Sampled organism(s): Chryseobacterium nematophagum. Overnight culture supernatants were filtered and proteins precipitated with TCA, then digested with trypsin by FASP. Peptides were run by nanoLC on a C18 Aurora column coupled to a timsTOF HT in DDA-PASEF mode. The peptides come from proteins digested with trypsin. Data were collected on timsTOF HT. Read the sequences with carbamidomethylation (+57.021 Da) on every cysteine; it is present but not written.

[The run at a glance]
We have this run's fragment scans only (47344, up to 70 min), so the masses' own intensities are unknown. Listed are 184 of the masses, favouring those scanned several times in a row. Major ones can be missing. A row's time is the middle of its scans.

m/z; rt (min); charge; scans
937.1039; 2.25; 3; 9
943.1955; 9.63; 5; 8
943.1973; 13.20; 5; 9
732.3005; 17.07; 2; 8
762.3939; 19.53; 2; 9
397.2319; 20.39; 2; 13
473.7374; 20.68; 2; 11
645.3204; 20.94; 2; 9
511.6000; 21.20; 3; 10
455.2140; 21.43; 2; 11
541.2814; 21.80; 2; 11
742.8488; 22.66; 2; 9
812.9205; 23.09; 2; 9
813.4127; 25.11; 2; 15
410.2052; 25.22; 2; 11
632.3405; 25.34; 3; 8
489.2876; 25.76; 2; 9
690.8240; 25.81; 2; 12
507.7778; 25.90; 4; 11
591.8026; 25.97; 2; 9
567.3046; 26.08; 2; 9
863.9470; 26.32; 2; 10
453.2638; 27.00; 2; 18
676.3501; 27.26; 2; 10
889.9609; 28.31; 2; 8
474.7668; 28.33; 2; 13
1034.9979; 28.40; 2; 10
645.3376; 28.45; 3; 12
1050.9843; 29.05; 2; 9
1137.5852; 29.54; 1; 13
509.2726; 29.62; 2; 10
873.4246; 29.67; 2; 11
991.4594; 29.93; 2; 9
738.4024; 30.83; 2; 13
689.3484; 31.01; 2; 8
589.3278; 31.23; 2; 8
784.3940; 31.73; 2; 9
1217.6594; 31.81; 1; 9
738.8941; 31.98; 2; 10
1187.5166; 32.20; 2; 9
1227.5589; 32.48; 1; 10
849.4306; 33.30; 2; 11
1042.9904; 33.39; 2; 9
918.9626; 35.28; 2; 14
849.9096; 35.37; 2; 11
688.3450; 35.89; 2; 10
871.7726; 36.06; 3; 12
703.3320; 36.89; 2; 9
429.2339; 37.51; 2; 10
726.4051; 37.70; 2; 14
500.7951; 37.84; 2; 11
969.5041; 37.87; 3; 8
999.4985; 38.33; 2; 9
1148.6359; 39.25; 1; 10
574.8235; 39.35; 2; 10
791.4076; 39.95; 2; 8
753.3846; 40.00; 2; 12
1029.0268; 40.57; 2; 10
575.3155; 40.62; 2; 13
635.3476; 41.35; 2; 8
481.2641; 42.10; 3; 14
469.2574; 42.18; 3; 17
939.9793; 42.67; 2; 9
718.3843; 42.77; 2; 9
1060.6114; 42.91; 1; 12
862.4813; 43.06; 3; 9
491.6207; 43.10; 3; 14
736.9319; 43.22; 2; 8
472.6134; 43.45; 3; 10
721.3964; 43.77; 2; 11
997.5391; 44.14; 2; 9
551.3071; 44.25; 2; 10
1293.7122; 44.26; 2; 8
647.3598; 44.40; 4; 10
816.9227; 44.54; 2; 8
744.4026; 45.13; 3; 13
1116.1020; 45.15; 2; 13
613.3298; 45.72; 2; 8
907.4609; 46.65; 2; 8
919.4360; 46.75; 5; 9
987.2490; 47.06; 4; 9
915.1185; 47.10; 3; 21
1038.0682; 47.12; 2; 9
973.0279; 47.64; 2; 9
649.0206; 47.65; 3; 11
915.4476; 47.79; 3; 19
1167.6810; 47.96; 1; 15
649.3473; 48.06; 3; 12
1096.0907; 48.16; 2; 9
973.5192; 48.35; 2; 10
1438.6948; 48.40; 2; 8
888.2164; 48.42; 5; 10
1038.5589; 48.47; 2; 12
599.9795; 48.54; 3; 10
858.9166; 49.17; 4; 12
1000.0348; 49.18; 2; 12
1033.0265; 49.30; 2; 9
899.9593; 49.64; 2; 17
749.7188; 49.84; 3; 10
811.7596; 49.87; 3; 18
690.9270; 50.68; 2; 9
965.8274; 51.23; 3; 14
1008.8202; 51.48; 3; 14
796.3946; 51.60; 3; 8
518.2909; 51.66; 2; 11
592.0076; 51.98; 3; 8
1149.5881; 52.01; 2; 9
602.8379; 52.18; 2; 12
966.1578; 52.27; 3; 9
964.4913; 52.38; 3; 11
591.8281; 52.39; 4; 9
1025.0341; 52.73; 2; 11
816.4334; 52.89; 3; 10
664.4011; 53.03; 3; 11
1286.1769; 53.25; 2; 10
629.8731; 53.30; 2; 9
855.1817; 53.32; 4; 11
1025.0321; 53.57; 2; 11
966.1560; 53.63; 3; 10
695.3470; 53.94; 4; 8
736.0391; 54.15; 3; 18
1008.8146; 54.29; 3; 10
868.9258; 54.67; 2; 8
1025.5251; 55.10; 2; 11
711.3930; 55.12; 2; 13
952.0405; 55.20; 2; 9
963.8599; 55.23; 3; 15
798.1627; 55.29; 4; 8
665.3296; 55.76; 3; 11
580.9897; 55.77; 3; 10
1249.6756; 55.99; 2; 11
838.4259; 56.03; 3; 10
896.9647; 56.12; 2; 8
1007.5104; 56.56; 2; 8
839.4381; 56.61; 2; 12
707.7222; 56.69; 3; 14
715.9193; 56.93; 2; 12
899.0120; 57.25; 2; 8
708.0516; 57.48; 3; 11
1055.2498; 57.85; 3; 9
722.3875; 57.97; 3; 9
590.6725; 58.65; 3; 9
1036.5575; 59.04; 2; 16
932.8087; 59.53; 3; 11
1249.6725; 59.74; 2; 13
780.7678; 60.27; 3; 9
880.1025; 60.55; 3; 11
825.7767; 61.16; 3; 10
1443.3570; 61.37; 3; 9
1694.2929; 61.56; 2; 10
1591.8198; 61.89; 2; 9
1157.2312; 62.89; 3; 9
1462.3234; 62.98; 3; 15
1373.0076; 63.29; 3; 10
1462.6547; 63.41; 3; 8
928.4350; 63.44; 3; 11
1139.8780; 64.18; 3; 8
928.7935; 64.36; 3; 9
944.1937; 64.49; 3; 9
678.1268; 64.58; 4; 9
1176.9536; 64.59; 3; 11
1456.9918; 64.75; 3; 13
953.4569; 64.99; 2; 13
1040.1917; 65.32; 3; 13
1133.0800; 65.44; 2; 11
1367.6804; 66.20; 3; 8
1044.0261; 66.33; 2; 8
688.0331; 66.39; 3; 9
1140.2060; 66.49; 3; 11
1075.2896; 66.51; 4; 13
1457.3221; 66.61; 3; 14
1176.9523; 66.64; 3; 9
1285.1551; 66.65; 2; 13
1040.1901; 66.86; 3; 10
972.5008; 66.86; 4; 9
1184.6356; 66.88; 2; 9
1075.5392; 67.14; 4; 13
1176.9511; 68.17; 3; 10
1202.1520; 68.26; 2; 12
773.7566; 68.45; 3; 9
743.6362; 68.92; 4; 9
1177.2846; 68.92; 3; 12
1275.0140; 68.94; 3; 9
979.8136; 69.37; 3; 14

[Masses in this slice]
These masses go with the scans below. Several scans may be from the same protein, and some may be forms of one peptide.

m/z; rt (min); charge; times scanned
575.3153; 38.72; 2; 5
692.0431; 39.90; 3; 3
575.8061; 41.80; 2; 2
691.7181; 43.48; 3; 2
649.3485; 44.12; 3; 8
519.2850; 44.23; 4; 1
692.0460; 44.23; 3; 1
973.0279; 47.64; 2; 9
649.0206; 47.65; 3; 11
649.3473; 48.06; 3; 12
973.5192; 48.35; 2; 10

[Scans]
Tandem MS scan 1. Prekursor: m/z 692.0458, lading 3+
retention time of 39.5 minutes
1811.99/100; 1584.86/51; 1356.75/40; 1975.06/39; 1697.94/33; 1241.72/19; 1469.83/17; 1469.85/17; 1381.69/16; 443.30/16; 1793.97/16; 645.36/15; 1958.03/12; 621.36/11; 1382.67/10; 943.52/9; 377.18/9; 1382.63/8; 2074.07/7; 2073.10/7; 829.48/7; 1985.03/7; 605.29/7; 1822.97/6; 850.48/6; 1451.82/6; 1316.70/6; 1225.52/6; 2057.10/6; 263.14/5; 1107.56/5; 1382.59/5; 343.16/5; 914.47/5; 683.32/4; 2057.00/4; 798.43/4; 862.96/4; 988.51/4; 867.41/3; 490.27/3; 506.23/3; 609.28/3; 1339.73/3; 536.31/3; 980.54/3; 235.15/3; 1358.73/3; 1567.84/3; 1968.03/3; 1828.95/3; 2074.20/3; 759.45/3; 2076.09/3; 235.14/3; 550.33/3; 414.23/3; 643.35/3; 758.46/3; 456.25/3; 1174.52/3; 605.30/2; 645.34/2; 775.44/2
Best hit: VYNLDIN[Deamidated]GLKNALSN[Deamidated]APKK (very high, 99%)
Protein: T9SS C-terminal target domain-containing protein (D1632_11050, A0A3M7LD22)
Assignments: y4+ (443.30), y6+ (645.36), y8+ (829.48), y9+ (943.52), y10++ (536.31), y12+ (1241.72), y12++ (621.36), y13+ (1356.75), y14+ (1469.83), y15+ (1584.86), y16+ (1697.94), y17+ (1811.99), y18+ (1975.06), b2+ (263.14), b3+ (377.18), b4+ (490.27), b5+ (605.29), y13-NH3+ (1339.73), y14-H2O+ (1451.82), y15-NH3+ (1567.84), y17-H2O+ (1793.97), y18-NH3+ (1958.03), a2+ (235.15), internal NLD (343.16), internal NLDI (456.25)

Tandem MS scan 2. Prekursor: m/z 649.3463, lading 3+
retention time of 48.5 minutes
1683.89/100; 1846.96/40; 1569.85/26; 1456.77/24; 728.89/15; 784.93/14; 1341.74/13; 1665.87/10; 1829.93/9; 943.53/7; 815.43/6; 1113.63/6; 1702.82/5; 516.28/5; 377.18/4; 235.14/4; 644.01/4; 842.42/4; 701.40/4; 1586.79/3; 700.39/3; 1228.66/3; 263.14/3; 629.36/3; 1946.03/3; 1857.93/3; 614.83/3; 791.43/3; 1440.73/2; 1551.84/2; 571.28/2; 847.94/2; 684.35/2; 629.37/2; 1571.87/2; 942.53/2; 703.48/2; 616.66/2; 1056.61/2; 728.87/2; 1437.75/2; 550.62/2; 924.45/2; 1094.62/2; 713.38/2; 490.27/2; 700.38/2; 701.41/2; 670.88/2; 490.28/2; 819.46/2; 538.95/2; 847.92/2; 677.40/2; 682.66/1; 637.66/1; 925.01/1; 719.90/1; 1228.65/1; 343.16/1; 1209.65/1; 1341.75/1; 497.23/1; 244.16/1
Against scan 1, this peptide measures about 128.10 Da lighter. Recurring here: scan 1's b2+, b3+ and b4+. Moved by the same mass: scan 1's y9+ to 815.43 (y8+ here), y12+ to 1113.63 (y11+ here), y13+ to 1228.66 (y12+ here), y14+ to 1341.74 (y13+ here), y15+ to 1456.77 (y14+ here).
Best hit: VYNLDIN[Deamidated]GLKN[Deamidated]ALSNAPK (very high, 99%)
Protein: T9SS C-terminal target domain-containing protein (D1632_11050, A0A3M7LD22)
Assignments: y2+ (244.16), y5+ (516.28), y6+ (629.36), y7+ (700.39), y8+ (815.43), y9+ (943.53), y10+ (1056.61), y11+ (1113.63), y12+ (1228.66), y12++ (614.83), y13+ (1341.74), y14+ (1456.77), y14++ (728.89), y15+ (1569.85), y16+ (1683.89), y17+ (1846.96), b2+ (263.14), b3+ (377.18), b4+ (490.27), y15-H2O+ (1551.84), y16-H2O+ (1665.87), y17-NH3+ (1829.93), b6-H2O+ (700.38), a2+ (235.14), parent+ (1946.03)

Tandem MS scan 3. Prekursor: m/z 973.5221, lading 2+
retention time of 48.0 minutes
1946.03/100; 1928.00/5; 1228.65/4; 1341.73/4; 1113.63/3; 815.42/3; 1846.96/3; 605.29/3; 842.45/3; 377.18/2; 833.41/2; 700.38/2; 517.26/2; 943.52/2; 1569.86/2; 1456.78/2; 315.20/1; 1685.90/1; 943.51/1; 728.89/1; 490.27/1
Same neutral mass as scan 2, in a different charge state and at about the same time. A modification may sit on another residue here, which would move the fragments between the two sites. Shared peaks include that scan's y9+, y11+, y12+, y13+, y14+, y14++, y15+ and y17+.
Best hit: VYNLDIN[Deamidated]GLKNALSN[Deamidated]APK (high, 90%) or VYNLDIN[Deamidated]GLKN[Deamidated]ALSNAPK (very low, 5%)
Protein: T9SS C-terminal target domain-containing protein (D1632_11050, A0A3M7LD22)
Assignments under the best match: y3+ (315.20), y5+ (517.26), y8+ (815.42), y9+ (943.52), y11+ (1113.63), y12+ (1228.65), y13+ (1341.73), y14+ (1456.78), y14++ (728.89), y15+ (1569.86), y16++ (842.45), y17+ (1846.96), b3+ (377.18), b4+ (490.27), b5+ (605.29), b7+ (833.41), b6-H2O+ (700.38), parent+ (1946.03)

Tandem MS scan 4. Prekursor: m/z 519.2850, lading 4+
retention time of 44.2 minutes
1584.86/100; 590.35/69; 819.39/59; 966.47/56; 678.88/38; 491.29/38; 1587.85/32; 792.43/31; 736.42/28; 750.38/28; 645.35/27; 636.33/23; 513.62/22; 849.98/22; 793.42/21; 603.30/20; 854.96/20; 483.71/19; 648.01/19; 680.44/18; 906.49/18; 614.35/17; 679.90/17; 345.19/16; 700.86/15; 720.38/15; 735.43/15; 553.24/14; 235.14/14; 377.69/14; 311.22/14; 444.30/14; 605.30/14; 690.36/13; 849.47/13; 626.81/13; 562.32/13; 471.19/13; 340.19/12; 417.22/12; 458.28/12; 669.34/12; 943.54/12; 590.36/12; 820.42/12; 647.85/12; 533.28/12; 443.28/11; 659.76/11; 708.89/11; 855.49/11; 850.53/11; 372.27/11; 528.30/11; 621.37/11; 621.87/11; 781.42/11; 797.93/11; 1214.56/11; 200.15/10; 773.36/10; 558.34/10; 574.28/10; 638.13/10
The same neutral mass as scan 1, in a different charge state, but 5 min later. Recurring here: that scan's b5+, y6+, y9+, y12++ and y15+.
Best hit: VYNLDIN[Deamidated]GLKNALSN[Deamidated]APKK (high, 95%)
Protein: T9SS C-terminal target domain-containing protein (D1632_11050, A0A3M7LD22)
Assignments: y3+ (372.27), y6+ (645.35), y9+ (943.54), y12++ (621.37), y13++ (678.88), y14++ (735.43), y15+ (1584.86), y16++ (849.47), y17++ (906.49), b5+ (605.30), b14-NH3++ (750.38), a2+ (235.14), y12++ iso1 (621.87)

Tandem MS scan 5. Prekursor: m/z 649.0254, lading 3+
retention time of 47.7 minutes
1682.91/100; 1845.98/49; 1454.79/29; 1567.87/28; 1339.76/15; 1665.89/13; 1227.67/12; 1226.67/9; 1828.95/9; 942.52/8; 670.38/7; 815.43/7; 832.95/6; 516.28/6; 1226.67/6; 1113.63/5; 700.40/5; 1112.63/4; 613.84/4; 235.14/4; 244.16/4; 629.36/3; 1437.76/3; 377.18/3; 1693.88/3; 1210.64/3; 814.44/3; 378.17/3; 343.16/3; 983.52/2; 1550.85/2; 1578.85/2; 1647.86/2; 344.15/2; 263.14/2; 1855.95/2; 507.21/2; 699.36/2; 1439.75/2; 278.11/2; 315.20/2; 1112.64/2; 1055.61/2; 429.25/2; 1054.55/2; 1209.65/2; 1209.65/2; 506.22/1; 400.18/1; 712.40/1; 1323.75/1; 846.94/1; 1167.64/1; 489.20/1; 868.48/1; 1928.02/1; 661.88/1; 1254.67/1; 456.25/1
Best hit: VYNLDINGLKNALSNAPK with an M+1 precursor (high, 90%)
Protein: T9SS C-terminal target domain-containing protein (D1632_11050, A0A3M7LD22)
Assignments: y2+ (244.16), y3+ (315.20), y4+ (429.25), y5+ (516.28), y6+ (629.36), y7+ (700.40), y8+ (814.44), y9+ (942.52), y10+ (1055.61), y11+ (1112.64), y12+ (1226.67), y12++ (613.84), y13+ (1339.76), y13++ (670.38), y14+ (1454.79), y15+ (1567.87), b2+ (263.14), b3+ (377.18), b15++ (815.43), y12-NH3+ (1209.65), y13-NH3++ (661.88), y14-NH3+ (1437.76), y15-NH3+ (1550.85), y16-NH3++ (832.95), b10-H2O+ (1112.63), b11-H2O+ (1226.67), b16-H2O+ (1682.91), a2+ (235.14), internal YN (278.11), internal NLD (343.16), internal DING (400.18), internal YNLD (506.22), b10-H2O+ iso1 (1113.63), y12+ iso1 (1227.67)

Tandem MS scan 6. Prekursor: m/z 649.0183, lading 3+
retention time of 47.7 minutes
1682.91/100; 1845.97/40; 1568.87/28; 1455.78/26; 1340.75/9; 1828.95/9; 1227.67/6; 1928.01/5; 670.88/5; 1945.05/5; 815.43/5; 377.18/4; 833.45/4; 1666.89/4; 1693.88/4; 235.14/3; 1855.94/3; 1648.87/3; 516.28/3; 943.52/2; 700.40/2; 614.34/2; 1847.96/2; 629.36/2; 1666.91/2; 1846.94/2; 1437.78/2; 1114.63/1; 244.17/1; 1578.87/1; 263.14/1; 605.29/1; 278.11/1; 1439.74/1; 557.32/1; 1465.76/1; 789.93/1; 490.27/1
Against scan 2, the neutral mass is about 0.98 Da lighter. Shared peaks include scan 2's b3+, b4+, y2+, y5+, y6+, y7+, y8+ and y9+. Shifted by that mass, divided by the ion's charge: that scan's y12+ to 1227.67, y12++ to 614.34, y13+ to 1340.75, y14+ to 1455.78, y15+ to 1568.87.
Best hit: VYNLDINGLKN[Deamidated]ALSNAPK (very high, 99%)
Protein: T9SS C-terminal target domain-containing protein (D1632_11050, A0A3M7LD22)
Assignments: y2+ (244.17), y5+ (516.28), y6+ (629.36), y7+ (700.40), y8+ (815.43), y9+ (943.52), y11++ (557.32), y12+ (1227.67), y12++ (614.34), y13+ (1340.75), y13++ (670.88), y14+ (1455.78), y15+ (1568.87), y16+ (1682.91), y17+ (1845.97), b2+ (263.14), b3+ (377.18), b4+ (490.27), b5+ (605.29), y14-H2O+ (1437.78), y16-NH3++ (833.45), y17-NH3+ (1828.95), a2+ (235.14), parent+ (1945.05)

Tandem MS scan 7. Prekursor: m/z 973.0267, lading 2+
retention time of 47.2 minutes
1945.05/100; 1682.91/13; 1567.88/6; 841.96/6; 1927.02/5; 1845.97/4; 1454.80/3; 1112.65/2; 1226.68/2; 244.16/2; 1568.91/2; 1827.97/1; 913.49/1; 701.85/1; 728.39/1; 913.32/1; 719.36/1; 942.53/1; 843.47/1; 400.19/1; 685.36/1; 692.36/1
The same neutral mass as scan 6, in a different charge state. A modification may sit on another residue here, which would move the fragments between the two sites. The peaks in common include that scan's y2+, y16+ and y17+.
Best hit: VYN[Deamidated]LDINGLKNALSNAPK (high, 90%)
Protein: T9SS C-terminal target domain-containing protein (D1632_11050, A0A3M7LD22)
Assignments: y2+ (244.16), y9+ (942.53), y11+ (1112.65), y12+ (1226.68), y14+ (1454.80), y15+ (1567.88), y16+ (1682.91), y16++ (841.96), y17+ (1845.97), b6+ (719.36), y17-H2O+ (1827.97), parent+ (1945.05)

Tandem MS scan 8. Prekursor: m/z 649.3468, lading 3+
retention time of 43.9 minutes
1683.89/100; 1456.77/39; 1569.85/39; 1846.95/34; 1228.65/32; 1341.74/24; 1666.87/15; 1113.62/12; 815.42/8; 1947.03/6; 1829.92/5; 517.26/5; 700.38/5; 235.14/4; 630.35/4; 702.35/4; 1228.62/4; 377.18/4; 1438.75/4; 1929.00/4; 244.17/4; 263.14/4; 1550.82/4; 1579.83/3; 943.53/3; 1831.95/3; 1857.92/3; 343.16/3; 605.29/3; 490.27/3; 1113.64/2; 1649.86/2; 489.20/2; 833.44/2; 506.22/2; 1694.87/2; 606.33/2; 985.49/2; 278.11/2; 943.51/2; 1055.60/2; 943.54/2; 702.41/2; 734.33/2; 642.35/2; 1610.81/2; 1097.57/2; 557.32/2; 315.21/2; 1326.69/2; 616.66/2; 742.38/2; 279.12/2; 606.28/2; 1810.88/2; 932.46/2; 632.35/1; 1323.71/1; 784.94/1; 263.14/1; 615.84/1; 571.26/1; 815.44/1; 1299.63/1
Same precursor as scan 2, but 5 min earlier. A modification may sit on another residue here, which would move the fragments between the two sites. The peaks in common include that scan's y9+, y11+, y12+, y13+, y14+, y15+, y16+ and y17+.
Best hit: VYNLDIN[Deamidated]GLKNALSN[Deamidated]APK (very high, 99%)
Protein: T9SS C-terminal target domain-containing protein (D1632_11050, A0A3M7LD22)
Assignments: y2+ (244.17), y5+ (517.26), y6+ (630.35), y8+ (815.42), y9+ (943.53), y11+ (1113.62), y11++ (557.32), y12+ (1228.65), y13+ (1341.74), y14+ (1456.77), y15+ (1569.85), y16+ (1683.89), y17+ (1846.95), b2+ (263.14), b3+ (377.18), b4+ (490.27), b5+ (605.29), y13-H2O+ (1323.71), y14-H2O+ (1438.75), y16-NH3+ (1666.87), y16-H2O++ (833.44), y17-NH3+ (1829.92), b6-H2O+ (700.38), b9-H2O+ (985.49), b11-NH3+ (1228.62), a2+ (235.14), internal YN (278.11), internal YNLD (506.22)

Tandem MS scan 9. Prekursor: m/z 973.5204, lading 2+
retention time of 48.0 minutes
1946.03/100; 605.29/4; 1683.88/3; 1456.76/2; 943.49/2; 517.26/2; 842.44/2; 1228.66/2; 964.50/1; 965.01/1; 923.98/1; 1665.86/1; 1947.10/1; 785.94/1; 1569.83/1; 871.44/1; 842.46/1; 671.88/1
Same precursor as scan 3 and at about the same time. The peaks in common include scan 3's b5+, y5+, y12+, y14+, y15+ and y16++.
Best hit: VYNLDIN[Deamidated]GLKNALSN[Deamidated]APK (low, 50%) or VYNLDINGLKN[Deamidated]ALSN[Deamidated]APK (very low, 30%) or VYNLDIN[Deamidated]GLKN[Deamidated]ALSNAPK (very low, 5%)
Protein: T9SS C-terminal target domain-containing protein (D1632_11050, A0A3M7LD22)
Assignments under the best match: y5+ (517.26), y12+ (1228.66), y14+ (1456.76), y15+ (1569.83), y16+ (1683.88), y16++ (842.44), y17++ (923.98), b5+ (605.29), y16-H2O+ (1665.86), parent-H2O++ (964.50), parent-NH3++ (965.01), parent+ (1946.03)

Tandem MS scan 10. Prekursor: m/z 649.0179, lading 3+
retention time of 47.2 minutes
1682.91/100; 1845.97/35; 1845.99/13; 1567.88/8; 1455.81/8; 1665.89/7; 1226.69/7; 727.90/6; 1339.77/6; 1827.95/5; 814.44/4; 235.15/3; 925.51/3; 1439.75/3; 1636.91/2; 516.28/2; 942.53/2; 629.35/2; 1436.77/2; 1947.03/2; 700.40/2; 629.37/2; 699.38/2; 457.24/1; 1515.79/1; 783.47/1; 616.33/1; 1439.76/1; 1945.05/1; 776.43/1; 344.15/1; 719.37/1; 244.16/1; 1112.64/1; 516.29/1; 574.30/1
The same precursor as scan 6. A modification may sit on another residue here, which would move the fragments between the two sites. Shared peaks include scan 6's y2+, y5+, y6+, y7+, y16+ and y17+.
Best hit: VYN[Deamidated]LDINGLKNALSNAPK (high, 90%)
Protein: T9SS C-terminal target domain-containing protein (D1632_11050, A0A3M7LD22)
Assignments: y2+ (244.16), y5+ (516.28), y6+ (629.37), y7+ (700.40), y8+ (814.44), y9+ (942.53), y11+ (1112.64), y12+ (1226.69), y13+ (1339.77), y14++ (727.90), y15+ (1567.88), y16+ (1682.91), y17+ (1845.97), b6+ (719.37), y9-NH3+ (925.51), y14-H2O+ (1436.77), y16-NH3+ (1665.89), y17-H2O+ (1827.95), a2+ (235.15), parent+ (1945.05), internal N[Deamidated]LD (344.15)

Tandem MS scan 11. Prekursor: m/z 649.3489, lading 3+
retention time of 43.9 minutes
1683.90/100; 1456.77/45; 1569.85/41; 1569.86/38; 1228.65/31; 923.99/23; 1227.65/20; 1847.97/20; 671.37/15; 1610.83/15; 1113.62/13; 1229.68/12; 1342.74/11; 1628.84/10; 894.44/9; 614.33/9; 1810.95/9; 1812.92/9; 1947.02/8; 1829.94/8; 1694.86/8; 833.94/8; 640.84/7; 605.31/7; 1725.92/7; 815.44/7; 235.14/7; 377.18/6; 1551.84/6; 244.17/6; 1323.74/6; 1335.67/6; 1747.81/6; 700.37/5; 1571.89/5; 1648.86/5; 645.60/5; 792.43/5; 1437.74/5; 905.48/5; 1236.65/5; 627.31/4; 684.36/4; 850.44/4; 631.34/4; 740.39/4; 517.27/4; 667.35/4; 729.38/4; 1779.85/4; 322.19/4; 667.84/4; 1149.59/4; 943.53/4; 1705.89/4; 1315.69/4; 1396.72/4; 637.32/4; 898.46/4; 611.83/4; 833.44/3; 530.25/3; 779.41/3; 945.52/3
Same neutral mass as scan 3, in a different charge state, but 4 min earlier. The peaks in common include scan 3's b3+, y5+, y8+, y9+, y11+, y12+, y14+ and y15+.
Best hit: VYNLDIN[Deamidated]GLKNALSN[Deamidated]APK (very high, 98%)
Protein: T9SS C-terminal target domain-containing protein (D1632_11050, A0A3M7LD22)
Assignments: y2+ (244.17), y5+ (517.27), y8+ (815.44), y9+ (943.53), y11+ (1113.62), y12+ (1228.65), y13++ (671.37), y14+ (1456.77), y15+ (1569.85), y16+ (1683.90), y17++ (923.99), b3+ (377.18), y7-NH3+ (684.36), y13-H2O+ (1323.74), y15-H2O+ (1551.84), y16-H2O++ (833.44), y16-NH3++ (833.94), y17-NH3+ (1829.94), b6-H2O+ (700.37), b11-H2O+ (1227.65), b11-H2O++ (614.33), a2+ (235.14)

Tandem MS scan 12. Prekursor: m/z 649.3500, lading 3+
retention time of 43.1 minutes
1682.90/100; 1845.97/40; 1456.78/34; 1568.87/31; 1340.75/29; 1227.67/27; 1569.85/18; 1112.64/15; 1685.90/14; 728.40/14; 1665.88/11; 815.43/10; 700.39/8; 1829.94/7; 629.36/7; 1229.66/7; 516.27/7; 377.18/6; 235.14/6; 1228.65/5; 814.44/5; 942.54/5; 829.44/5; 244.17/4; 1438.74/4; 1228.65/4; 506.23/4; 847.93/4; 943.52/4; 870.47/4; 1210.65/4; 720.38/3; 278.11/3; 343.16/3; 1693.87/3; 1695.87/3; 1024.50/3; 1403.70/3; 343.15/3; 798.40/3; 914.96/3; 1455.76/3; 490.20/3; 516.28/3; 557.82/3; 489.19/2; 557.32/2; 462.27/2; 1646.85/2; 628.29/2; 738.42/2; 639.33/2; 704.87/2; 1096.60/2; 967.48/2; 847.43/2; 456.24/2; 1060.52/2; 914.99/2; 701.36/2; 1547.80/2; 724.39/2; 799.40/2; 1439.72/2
Best hit: VYNLDIN[Deamidated]GLKNALSNAPK with an M+1 precursor (moderate, 80%)
Protein: T9SS C-terminal target domain-containing protein (D1632_11050, A0A3M7LD22), if the peptide is right
Assignments: y2+ (244.17), y5+ (516.27), y6+ (629.36), y7+ (700.39), y8+ (814.44), y9+ (942.54), y11+ (1112.64), y12+ (1227.67), y13+ (1340.75), y14+ (1455.76), y14++ (728.40), y15+ (1568.87), y16+ (1682.90), y17+ (1845.97), b3+ (377.18), y12-NH3+ (1210.65), y14-NH3+ (1438.74), y16-NH3+ (1665.88), y17-NH3++ (914.96), b6-NH3+ (701.36), a2+ (235.14), internal YN (278.11), internal NLD (343.16), y14+ iso1 (1456.78)

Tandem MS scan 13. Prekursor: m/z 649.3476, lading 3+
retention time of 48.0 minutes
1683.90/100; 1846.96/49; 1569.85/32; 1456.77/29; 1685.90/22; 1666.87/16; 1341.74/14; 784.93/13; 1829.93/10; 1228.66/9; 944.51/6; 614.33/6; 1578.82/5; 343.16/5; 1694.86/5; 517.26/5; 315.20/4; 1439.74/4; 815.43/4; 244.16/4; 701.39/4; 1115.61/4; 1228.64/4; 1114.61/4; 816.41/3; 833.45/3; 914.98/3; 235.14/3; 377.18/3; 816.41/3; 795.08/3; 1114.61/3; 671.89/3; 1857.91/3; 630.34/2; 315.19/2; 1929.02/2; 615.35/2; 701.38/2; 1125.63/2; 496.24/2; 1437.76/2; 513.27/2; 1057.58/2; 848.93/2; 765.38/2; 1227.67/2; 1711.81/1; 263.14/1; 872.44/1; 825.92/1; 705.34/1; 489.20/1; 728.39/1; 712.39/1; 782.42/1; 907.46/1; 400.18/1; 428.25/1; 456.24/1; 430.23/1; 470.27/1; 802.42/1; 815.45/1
Same precursor as scan 8, but 4 min later. A modification may sit on another residue here, which would move the fragments between the two sites. The peaks in common include scan 8's y5+, y6+, y12+, y13+, y14+, y15+, y16+ and y17+.
Best hit: VYNLDINGLKN[Deamidated]ALSN[Deamidated]APK (very high, 98%)
Protein: T9SS C-terminal target domain-containing protein (D1632_11050, A0A3M7LD22)
Assignments: y2+ (244.16), y3+ (315.20), y4+ (430.23), y5+ (517.26), y6+ (630.34), y7+ (701.39), y8+ (816.41), y9+ (944.51), y10+ (1057.58), y11+ (1114.61), y12+ (1228.66), y13+ (1341.74), y14+ (1456.77), y15+ (1569.85), y16+ (1683.90), y17+ (1846.96), b2+ (263.14), b3+ (377.18), y14-NH3+ (1439.74), y16-NH3+ (1666.87), y16-H2O++ (833.45), y17-NH3+ (1829.93), y17-H2O++ (914.98), b11-NH3+ (1228.64), b11-H2O++ (614.33), a2+ (235.14), internal NLD (343.16), internal DING (400.18), internal LKN[Deamidated]A (428.25), internal NLDI (456.24), y11+ iso1 (1115.61)

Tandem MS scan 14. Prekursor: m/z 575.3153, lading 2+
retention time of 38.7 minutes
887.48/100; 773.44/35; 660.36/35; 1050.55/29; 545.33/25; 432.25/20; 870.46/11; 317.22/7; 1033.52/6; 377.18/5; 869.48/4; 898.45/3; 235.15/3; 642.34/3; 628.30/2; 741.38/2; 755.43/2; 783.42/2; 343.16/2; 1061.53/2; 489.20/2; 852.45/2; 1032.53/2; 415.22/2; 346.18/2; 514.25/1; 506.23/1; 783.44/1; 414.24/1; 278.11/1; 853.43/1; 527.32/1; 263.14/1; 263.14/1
Compared with scan 6, this peptide measures about 795.42 Da lighter. The peaks in common include that scan's b2+ and b3+. Shifted by that mass: scan 6's y12+ to 432.25 (y4+ here), y13+ to 545.33 (y5+ here), y14+ to 660.36 (y6+ here), y15+ to 773.44 (y7+ here), y16+ to 887.48 (y8+ here).
Best hit: VYNLDIN[Deamidated]GLK (very high, 99%)
Protein: T9SS C-terminal target domain-containing protein (D1632_11050, A0A3M7LD22)
Assignments: y3+ (317.22), y4+ (432.25), y5+ (545.33), y6+ (660.36), y7+ (773.44), y8+ (887.48), y9+ (1050.55), b2+ (263.14), b3+ (377.18), y4-H2O+ (414.24), y4-NH3+ (415.22), y6-H2O+ (642.34), y7-H2O+ (755.43), y8-H2O+ (869.48), y8-NH3+ (870.46), y9-H2O+ (1032.53), y9-NH3+ (1033.52), a2+ (235.15), internal YN (278.11), internal NLD (343.16), internal YNLD (506.23)

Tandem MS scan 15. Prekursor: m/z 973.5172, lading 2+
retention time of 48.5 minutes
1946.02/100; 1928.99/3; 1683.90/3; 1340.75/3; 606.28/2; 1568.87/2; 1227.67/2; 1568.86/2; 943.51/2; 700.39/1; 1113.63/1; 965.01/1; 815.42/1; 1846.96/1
Same neutral mass as scan 8, in a different charge state, but 5 min later. A modification may sit on another residue here, which would move the fragments between the two sites. Shared peaks include that scan's y8+, y9+, y11+, y16+ and y17+.
Best hit: VYN[Deamidated]LDINGLKN[Deamidated]ALSNAPK (high, 90%) or VYN[Deamidated]LDINGLKNALSN[Deamidated]APK (very low, 5%)
Protein: T9SS C-terminal target domain-containing protein (D1632_11050, A0A3M7LD22)
Assignments under the best match: y7+ (700.39), y8+ (815.42), y9+ (943.51), y11+ (1113.63), y12+ (1227.67), y13+ (1340.75), y15+ (1568.87), y16+ (1683.90), y17+ (1846.96), b5+ (606.28), parent-NH3++ (965.01), parent+ (1946.02)

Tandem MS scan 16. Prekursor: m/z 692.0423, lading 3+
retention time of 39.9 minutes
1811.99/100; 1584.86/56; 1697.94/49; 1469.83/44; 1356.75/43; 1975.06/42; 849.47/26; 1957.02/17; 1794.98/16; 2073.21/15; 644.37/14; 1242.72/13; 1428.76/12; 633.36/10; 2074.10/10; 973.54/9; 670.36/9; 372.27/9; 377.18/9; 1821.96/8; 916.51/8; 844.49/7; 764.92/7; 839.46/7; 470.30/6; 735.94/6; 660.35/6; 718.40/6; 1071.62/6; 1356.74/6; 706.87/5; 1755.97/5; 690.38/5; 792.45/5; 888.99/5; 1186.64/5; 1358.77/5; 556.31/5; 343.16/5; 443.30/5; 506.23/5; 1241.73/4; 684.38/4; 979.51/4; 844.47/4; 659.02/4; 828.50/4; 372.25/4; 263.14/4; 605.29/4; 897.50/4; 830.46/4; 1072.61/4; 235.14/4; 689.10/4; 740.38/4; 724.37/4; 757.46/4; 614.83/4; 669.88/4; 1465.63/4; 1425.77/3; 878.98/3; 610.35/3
The same neutral mass as scan 4, at another charge, but 4 min earlier. A modification may sit on another residue here, which would move the fragments between the two sites. The peaks in common include scan 4's b5+, y15+ and y16++.
Best hit: VYNLDIN[Deamidated]GLKN[Deamidated]ALSNAPKK (high, 95%)
Protein: T9SS C-terminal target domain-containing protein (D1632_11050, A0A3M7LD22)
Assignments: y3+ (372.25), y4+ (443.30), y6+ (644.37), y7+ (757.46), y8+ (828.50), y10+ (1071.62), y12+ (1241.73), y13+ (1356.75), y14+ (1469.83), y15+ (1584.86), y16+ (1697.94), y16++ (849.47), y17+ (1811.99), y18+ (1975.06), y18+++ (659.02), b2+ (263.14), b3+ (377.18), b5+ (605.29), y13-H2O++ (669.88), y13-NH3++ (670.36), y17-NH3+ (1794.98), y17-H2O++ (897.50), y18-H2O+ (1957.02), y18-NH3++ (979.51), b13-H2O++ (706.87), a2+ (235.14), internal YNLD (506.23)

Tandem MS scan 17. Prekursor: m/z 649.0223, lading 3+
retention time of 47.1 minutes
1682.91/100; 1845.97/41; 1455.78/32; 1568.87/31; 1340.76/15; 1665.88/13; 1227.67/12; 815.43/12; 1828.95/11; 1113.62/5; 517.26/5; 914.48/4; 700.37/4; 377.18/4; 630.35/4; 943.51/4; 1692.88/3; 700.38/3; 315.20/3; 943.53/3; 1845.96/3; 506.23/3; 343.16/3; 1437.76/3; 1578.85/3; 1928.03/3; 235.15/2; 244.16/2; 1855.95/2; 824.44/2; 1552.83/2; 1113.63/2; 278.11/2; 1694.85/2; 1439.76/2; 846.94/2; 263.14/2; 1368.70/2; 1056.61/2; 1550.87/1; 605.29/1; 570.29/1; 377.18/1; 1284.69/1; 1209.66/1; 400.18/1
The same neutral mass as scan 7, at another charge and at about the same time. A modification may sit on another residue here, which would move the fragments between the two sites. Recurring here: that scan's y2+, y16+ and y17+.
Best hit: VYNLDINGLKNALSN[Deamidated]APK (very high, 98%)
Protein: T9SS C-terminal target domain-containing protein (D1632_11050, A0A3M7LD22)
Assignments: y2+ (244.16), y3+ (315.20), y5+ (517.26), y6+ (630.35), y8+ (815.43), y10+ (1056.61), y11+ (1113.62), y12+ (1227.67), y13+ (1340.76), y14+ (1455.78), y15+ (1568.87), y16+ (1682.91), y17+ (1845.97), b2+ (263.14), b3+ (377.18), b5+ (605.29), y12-H2O+ (1209.66), y14-H2O+ (1437.76), y16-NH3+ (1665.88), y17-NH3+ (1828.95), y17-H2O++ (914.48), b6-H2O+ (700.37), a2+ (235.15), internal NLD (343.16), internal DING (400.18), internal YNLD (506.23)

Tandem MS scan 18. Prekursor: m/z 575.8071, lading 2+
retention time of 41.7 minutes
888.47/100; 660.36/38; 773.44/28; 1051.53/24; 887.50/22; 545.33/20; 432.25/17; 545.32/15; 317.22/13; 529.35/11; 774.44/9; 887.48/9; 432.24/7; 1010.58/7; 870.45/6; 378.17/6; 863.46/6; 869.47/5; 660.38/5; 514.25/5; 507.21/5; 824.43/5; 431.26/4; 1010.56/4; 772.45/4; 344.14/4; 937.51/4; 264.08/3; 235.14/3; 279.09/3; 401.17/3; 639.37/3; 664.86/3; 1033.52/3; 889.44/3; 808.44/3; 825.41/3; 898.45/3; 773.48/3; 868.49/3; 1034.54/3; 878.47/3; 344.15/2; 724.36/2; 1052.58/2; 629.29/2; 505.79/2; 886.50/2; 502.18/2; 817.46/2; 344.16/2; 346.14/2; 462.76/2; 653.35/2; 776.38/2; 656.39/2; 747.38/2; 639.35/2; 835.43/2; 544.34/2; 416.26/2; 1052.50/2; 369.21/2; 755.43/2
Compared with scan 14, this peptide measures about 0.98 Da heavier. Recurring here: scan 14's y3+, y4+, y5+, y6+ and y7+. Moved by the same mass: scan 14's b3+ to 378.17, y8+ to 888.47, y9+ to 1051.53.
Best hit: VYN[Deamidated]LDIN[Deamidated]GLK (very high, 99%)
Protein: T9SS C-terminal target domain-containing protein (D1632_11050, A0A3M7LD22)
Assignments: y3+ (317.22), y4+ (432.25), y5+ (545.33), y6+ (660.36), y7+ (773.44), y8+ (888.47), y9+ (1051.53), b3+ (378.17), y7-H2O+ (755.43), y9-H2O+ (1033.52), a2+ (235.14), internal DIN[Deamidated]G (401.17), internal YN[Deamidated]LD (507.21)

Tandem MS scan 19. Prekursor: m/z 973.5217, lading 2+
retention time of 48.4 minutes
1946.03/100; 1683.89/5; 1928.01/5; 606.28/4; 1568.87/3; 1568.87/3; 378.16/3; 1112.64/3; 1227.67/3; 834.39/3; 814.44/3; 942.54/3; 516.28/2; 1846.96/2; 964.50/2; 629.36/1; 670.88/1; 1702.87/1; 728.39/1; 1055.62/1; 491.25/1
The same precursor as scan 15 and at about the same time. A modification may sit on another residue here, which would move the fragments between the two sites. The peaks in common include scan 15's b5+, y12+, y15+, y16+ and y17+.
Best hit: VYN[Deamidated]LDIN[Deamidated]GLKNALSNAPK (very high, 99%)
Protein: T9SS C-terminal target domain-containing protein (D1632_11050, A0A3M7LD22)
Assignments: y5+ (516.28), y6+ (629.36), y8+ (814.44), y9+ (942.54), y10+ (1055.62), y11+ (1112.64), y12+ (1227.67), y13++ (670.88), y14++ (728.39), y15+ (1568.87), y16+ (1683.89), y17+ (1846.96), b3+ (378.16), b4+ (491.25), b5+ (606.28), b7+ (834.39), b16+ (1702.87), parent-H2O++ (964.50), parent+ (1946.03)

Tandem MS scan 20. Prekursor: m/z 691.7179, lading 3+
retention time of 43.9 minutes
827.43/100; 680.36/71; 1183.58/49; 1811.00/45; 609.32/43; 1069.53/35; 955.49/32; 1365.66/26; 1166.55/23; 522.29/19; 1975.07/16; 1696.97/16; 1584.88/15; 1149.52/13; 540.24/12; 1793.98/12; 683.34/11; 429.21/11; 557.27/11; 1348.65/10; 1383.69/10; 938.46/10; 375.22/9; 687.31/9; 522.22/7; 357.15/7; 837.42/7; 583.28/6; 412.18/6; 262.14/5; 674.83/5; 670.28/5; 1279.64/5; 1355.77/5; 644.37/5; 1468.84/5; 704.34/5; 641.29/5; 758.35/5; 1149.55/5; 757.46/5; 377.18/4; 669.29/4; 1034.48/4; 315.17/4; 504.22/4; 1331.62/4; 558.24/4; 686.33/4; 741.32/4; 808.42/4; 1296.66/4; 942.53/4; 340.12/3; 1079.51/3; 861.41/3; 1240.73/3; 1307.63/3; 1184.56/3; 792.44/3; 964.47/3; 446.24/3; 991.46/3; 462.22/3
Compared with scan 16, this peptide measures about 0.97 Da lighter. Shared peaks include scan 16's b3+, y6+ and y7+. Shifted by that mass: scan 16's y13+ to 1355.77, y14+ to 1468.84, y16+ to 1696.97, y17+ to 1811.00.
Best hit: VYNLDIN[Deamidated]GLKNALSNAPKK (very high, 98%)
Protein: T9SS C-terminal target domain-containing protein (D1632_11050, A0A3M7LD22)
Assignments: y6+ (644.37), y7+ (757.46), y9+ (942.53), y12+ (1240.73), y13+ (1355.77), y14+ (1468.84), y15++ (792.44), y16+ (1696.97), y17+ (1811.00), b3+ (377.18), y17-NH3+ (1793.98), b18-NH3++ (955.49)

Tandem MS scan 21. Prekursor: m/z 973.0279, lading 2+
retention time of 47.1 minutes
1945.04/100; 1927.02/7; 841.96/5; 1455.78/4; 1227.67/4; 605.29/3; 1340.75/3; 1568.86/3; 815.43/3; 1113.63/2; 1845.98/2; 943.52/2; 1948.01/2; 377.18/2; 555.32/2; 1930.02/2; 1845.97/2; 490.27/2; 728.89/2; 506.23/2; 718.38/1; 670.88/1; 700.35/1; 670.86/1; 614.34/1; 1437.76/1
The same neutral mass as scan 17, at another charge and at about the same time. A modification may sit on another residue here, which would move the fragments between the two sites. The peaks in common include scan 17's b5+, y8+, y11+, y12+, y13+, y14+, y15+ and y17+.
Best hit: VYNLDINGLKN[Deamidated]ALSNAPK (low, 50%) or VYNLDINGLKNALSN[Deamidated]APK (low, 40%)
Protein: T9SS C-terminal target domain-containing protein (D1632_11050, A0A3M7LD22)
Assignments under the best match: y8+ (815.43), y9+ (943.52), y11+ (1113.63), y12+ (1227.67), y12++ (614.34), y13+ (1340.75), y13++ (670.88), y14+ (1455.78), y15+ (1568.86), y16++ (841.96), y17+ (1845.97), b3+ (377.18), b4+ (490.27), b5+ (605.29), b6+ (718.38), y14-H2O+ (1437.76), parent+ (1945.04), internal YNLD (506.23)

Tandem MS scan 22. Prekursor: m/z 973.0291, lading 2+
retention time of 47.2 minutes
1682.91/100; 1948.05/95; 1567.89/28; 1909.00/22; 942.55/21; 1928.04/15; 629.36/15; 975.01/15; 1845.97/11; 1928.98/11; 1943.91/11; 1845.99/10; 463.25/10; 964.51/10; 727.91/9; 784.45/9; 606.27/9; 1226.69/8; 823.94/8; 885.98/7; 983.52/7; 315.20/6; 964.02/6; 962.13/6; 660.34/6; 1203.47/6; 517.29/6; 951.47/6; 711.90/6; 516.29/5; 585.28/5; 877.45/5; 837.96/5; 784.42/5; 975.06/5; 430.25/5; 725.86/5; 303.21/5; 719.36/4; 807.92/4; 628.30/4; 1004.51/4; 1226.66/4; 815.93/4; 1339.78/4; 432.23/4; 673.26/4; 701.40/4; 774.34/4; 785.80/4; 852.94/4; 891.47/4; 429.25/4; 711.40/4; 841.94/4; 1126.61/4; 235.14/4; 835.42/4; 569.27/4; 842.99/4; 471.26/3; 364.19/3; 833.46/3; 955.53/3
Same neutral mass as scan 17, at another charge and at about the same time. A modification may sit on another residue here, which would move the fragments between the two sites. Recurring here: that scan's y3+, y16+ and y17+.
Best hit: VYN[Deamidated]LDINGLKNALSNAPK (very high, 98%)
Protein: T9SS C-terminal target domain-containing protein (D1632_11050, A0A3M7LD22)
Assignments: y3+ (315.20), y4+ (429.25), y6+ (629.36), y9+ (942.55), y12+ (1226.69), y13+ (1339.78), y14++ (727.91), y15+ (1567.89), y15++ (784.45), y16+ (1682.91), y16++ (841.94), y17+ (1845.97), b5+ (606.27), b6+ (719.36), b15++ (815.93), y9-NH3++ (463.25), y16-NH3++ (833.46), b17-NH3++ (891.47), a2+ (235.14), parent-H2O++ (964.02), parent-NH3++ (964.51)

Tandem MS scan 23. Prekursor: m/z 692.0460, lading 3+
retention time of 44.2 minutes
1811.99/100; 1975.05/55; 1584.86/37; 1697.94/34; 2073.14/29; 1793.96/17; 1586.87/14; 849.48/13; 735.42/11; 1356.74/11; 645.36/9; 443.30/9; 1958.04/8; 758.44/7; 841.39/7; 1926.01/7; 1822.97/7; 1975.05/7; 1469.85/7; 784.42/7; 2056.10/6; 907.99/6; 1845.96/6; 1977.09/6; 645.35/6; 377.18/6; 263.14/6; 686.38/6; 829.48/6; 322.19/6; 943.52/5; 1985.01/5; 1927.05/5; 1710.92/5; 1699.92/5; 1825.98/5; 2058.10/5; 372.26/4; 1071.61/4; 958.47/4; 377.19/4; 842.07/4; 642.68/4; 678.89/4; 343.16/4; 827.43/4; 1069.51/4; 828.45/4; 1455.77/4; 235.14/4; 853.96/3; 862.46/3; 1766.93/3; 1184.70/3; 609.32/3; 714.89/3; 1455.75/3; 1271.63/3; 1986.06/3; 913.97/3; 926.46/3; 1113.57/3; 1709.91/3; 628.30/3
The same precursor as scan 1, but 5 min later. Shared peaks include scan 1's y8+, y9+, y13+, y14+, y15+, y16+, y17+ and y18+.
Best hit: VYNLDIN[Deamidated]GLKNALSN[Deamidated]APKK (high, 95%)
Protein: T9SS C-terminal target domain-containing protein (D1632_11050, A0A3M7LD22)
Assignments: y3+ (372.26), y4+ (443.30), y6+ (645.36), y7+ (758.44), y8+ (829.48), y9+ (943.52), y10+ (1071.61), y11+ (1184.70), y13+ (1356.74), y13++ (678.89), y14+ (1469.85), y14++ (735.42), y15+ (1584.86), y16+ (1697.94), y16++ (849.48), y17+ (1811.99), y18+ (1975.05), b2+ (263.14), b3+ (377.18), y15-NH3++ (784.42), y17-H2O+ (1793.96), y18-NH3+ (1958.04), a2+ (235.14), parent-NH3+++ (686.38), internal NLD (343.16)

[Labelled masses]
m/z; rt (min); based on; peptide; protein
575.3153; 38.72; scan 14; VYNLDIN[Deamidated]GLK; T9SS C-terminal target domain-containing protein (A0A3M7LD22)
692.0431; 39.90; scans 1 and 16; VYNLDIN[Deamidated]GLKNALSN[Deamidated]APKK; T9SS C-terminal target domain-containing protein (A0A3M7LD22)
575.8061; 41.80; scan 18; VYN[Deamidated]LDIN[Deamidated]GLK; T9SS C-terminal target domain-containing protein (A0A3M7LD22)
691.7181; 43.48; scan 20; VYNLDIN[Deamidated]GLKNALSNAPKK; T9SS C-terminal target domain-containing protein (A0A3M7LD22)
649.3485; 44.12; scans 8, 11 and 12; VYNLDIN[Deamidated]GLKNALSN[Deamidated]APK; T9SS C-terminal target domain-containing protein (A0A3M7LD22)
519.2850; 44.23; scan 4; VYNLDIN[Deamidated]GLKNALSN[Deamidated]APKK; T9SS C-terminal target domain-containing protein (A0A3M7LD22)
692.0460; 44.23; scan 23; VYNLDIN[Deamidated]GLKNALSN[Deamidated]APKK; T9SS C-terminal target domain-containing protein (A0A3M7LD22)
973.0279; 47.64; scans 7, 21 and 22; VYN[Deamidated]LDINGLKNALSNAPK; T9SS C-terminal target domain-containing protein (A0A3M7LD22)
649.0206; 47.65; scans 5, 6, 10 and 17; VYNLDINGLKN[Deamidated]ALSNAPK; T9SS C-terminal target domain-containing protein (A0A3M7LD22)
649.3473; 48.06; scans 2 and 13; VYNLDIN[Deamidated]GLKN[Deamidated]ALSNAPK; T9SS C-terminal target domain-containing protein (A0A3M7LD22)
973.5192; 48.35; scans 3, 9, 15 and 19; VYN[Deamidated]LDIN[Deamidated]GLKNALSNAPK; T9SS C-terminal target domain-containing protein (A0A3M7LD22)

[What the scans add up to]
- Scans 1, 2, 3, 4, 5, 6, 7, 8, 9, 10, 11, 13, 14, 15, 16, 17, 18, 19, 20, 21, 22 and 23: 3 peptides of T9SS C-terminal target domain-containing protein (D1632_11050, A0A3M7LD22). These scans cover residues 48-66 of its 975 residues. Scan 12 may belong here too.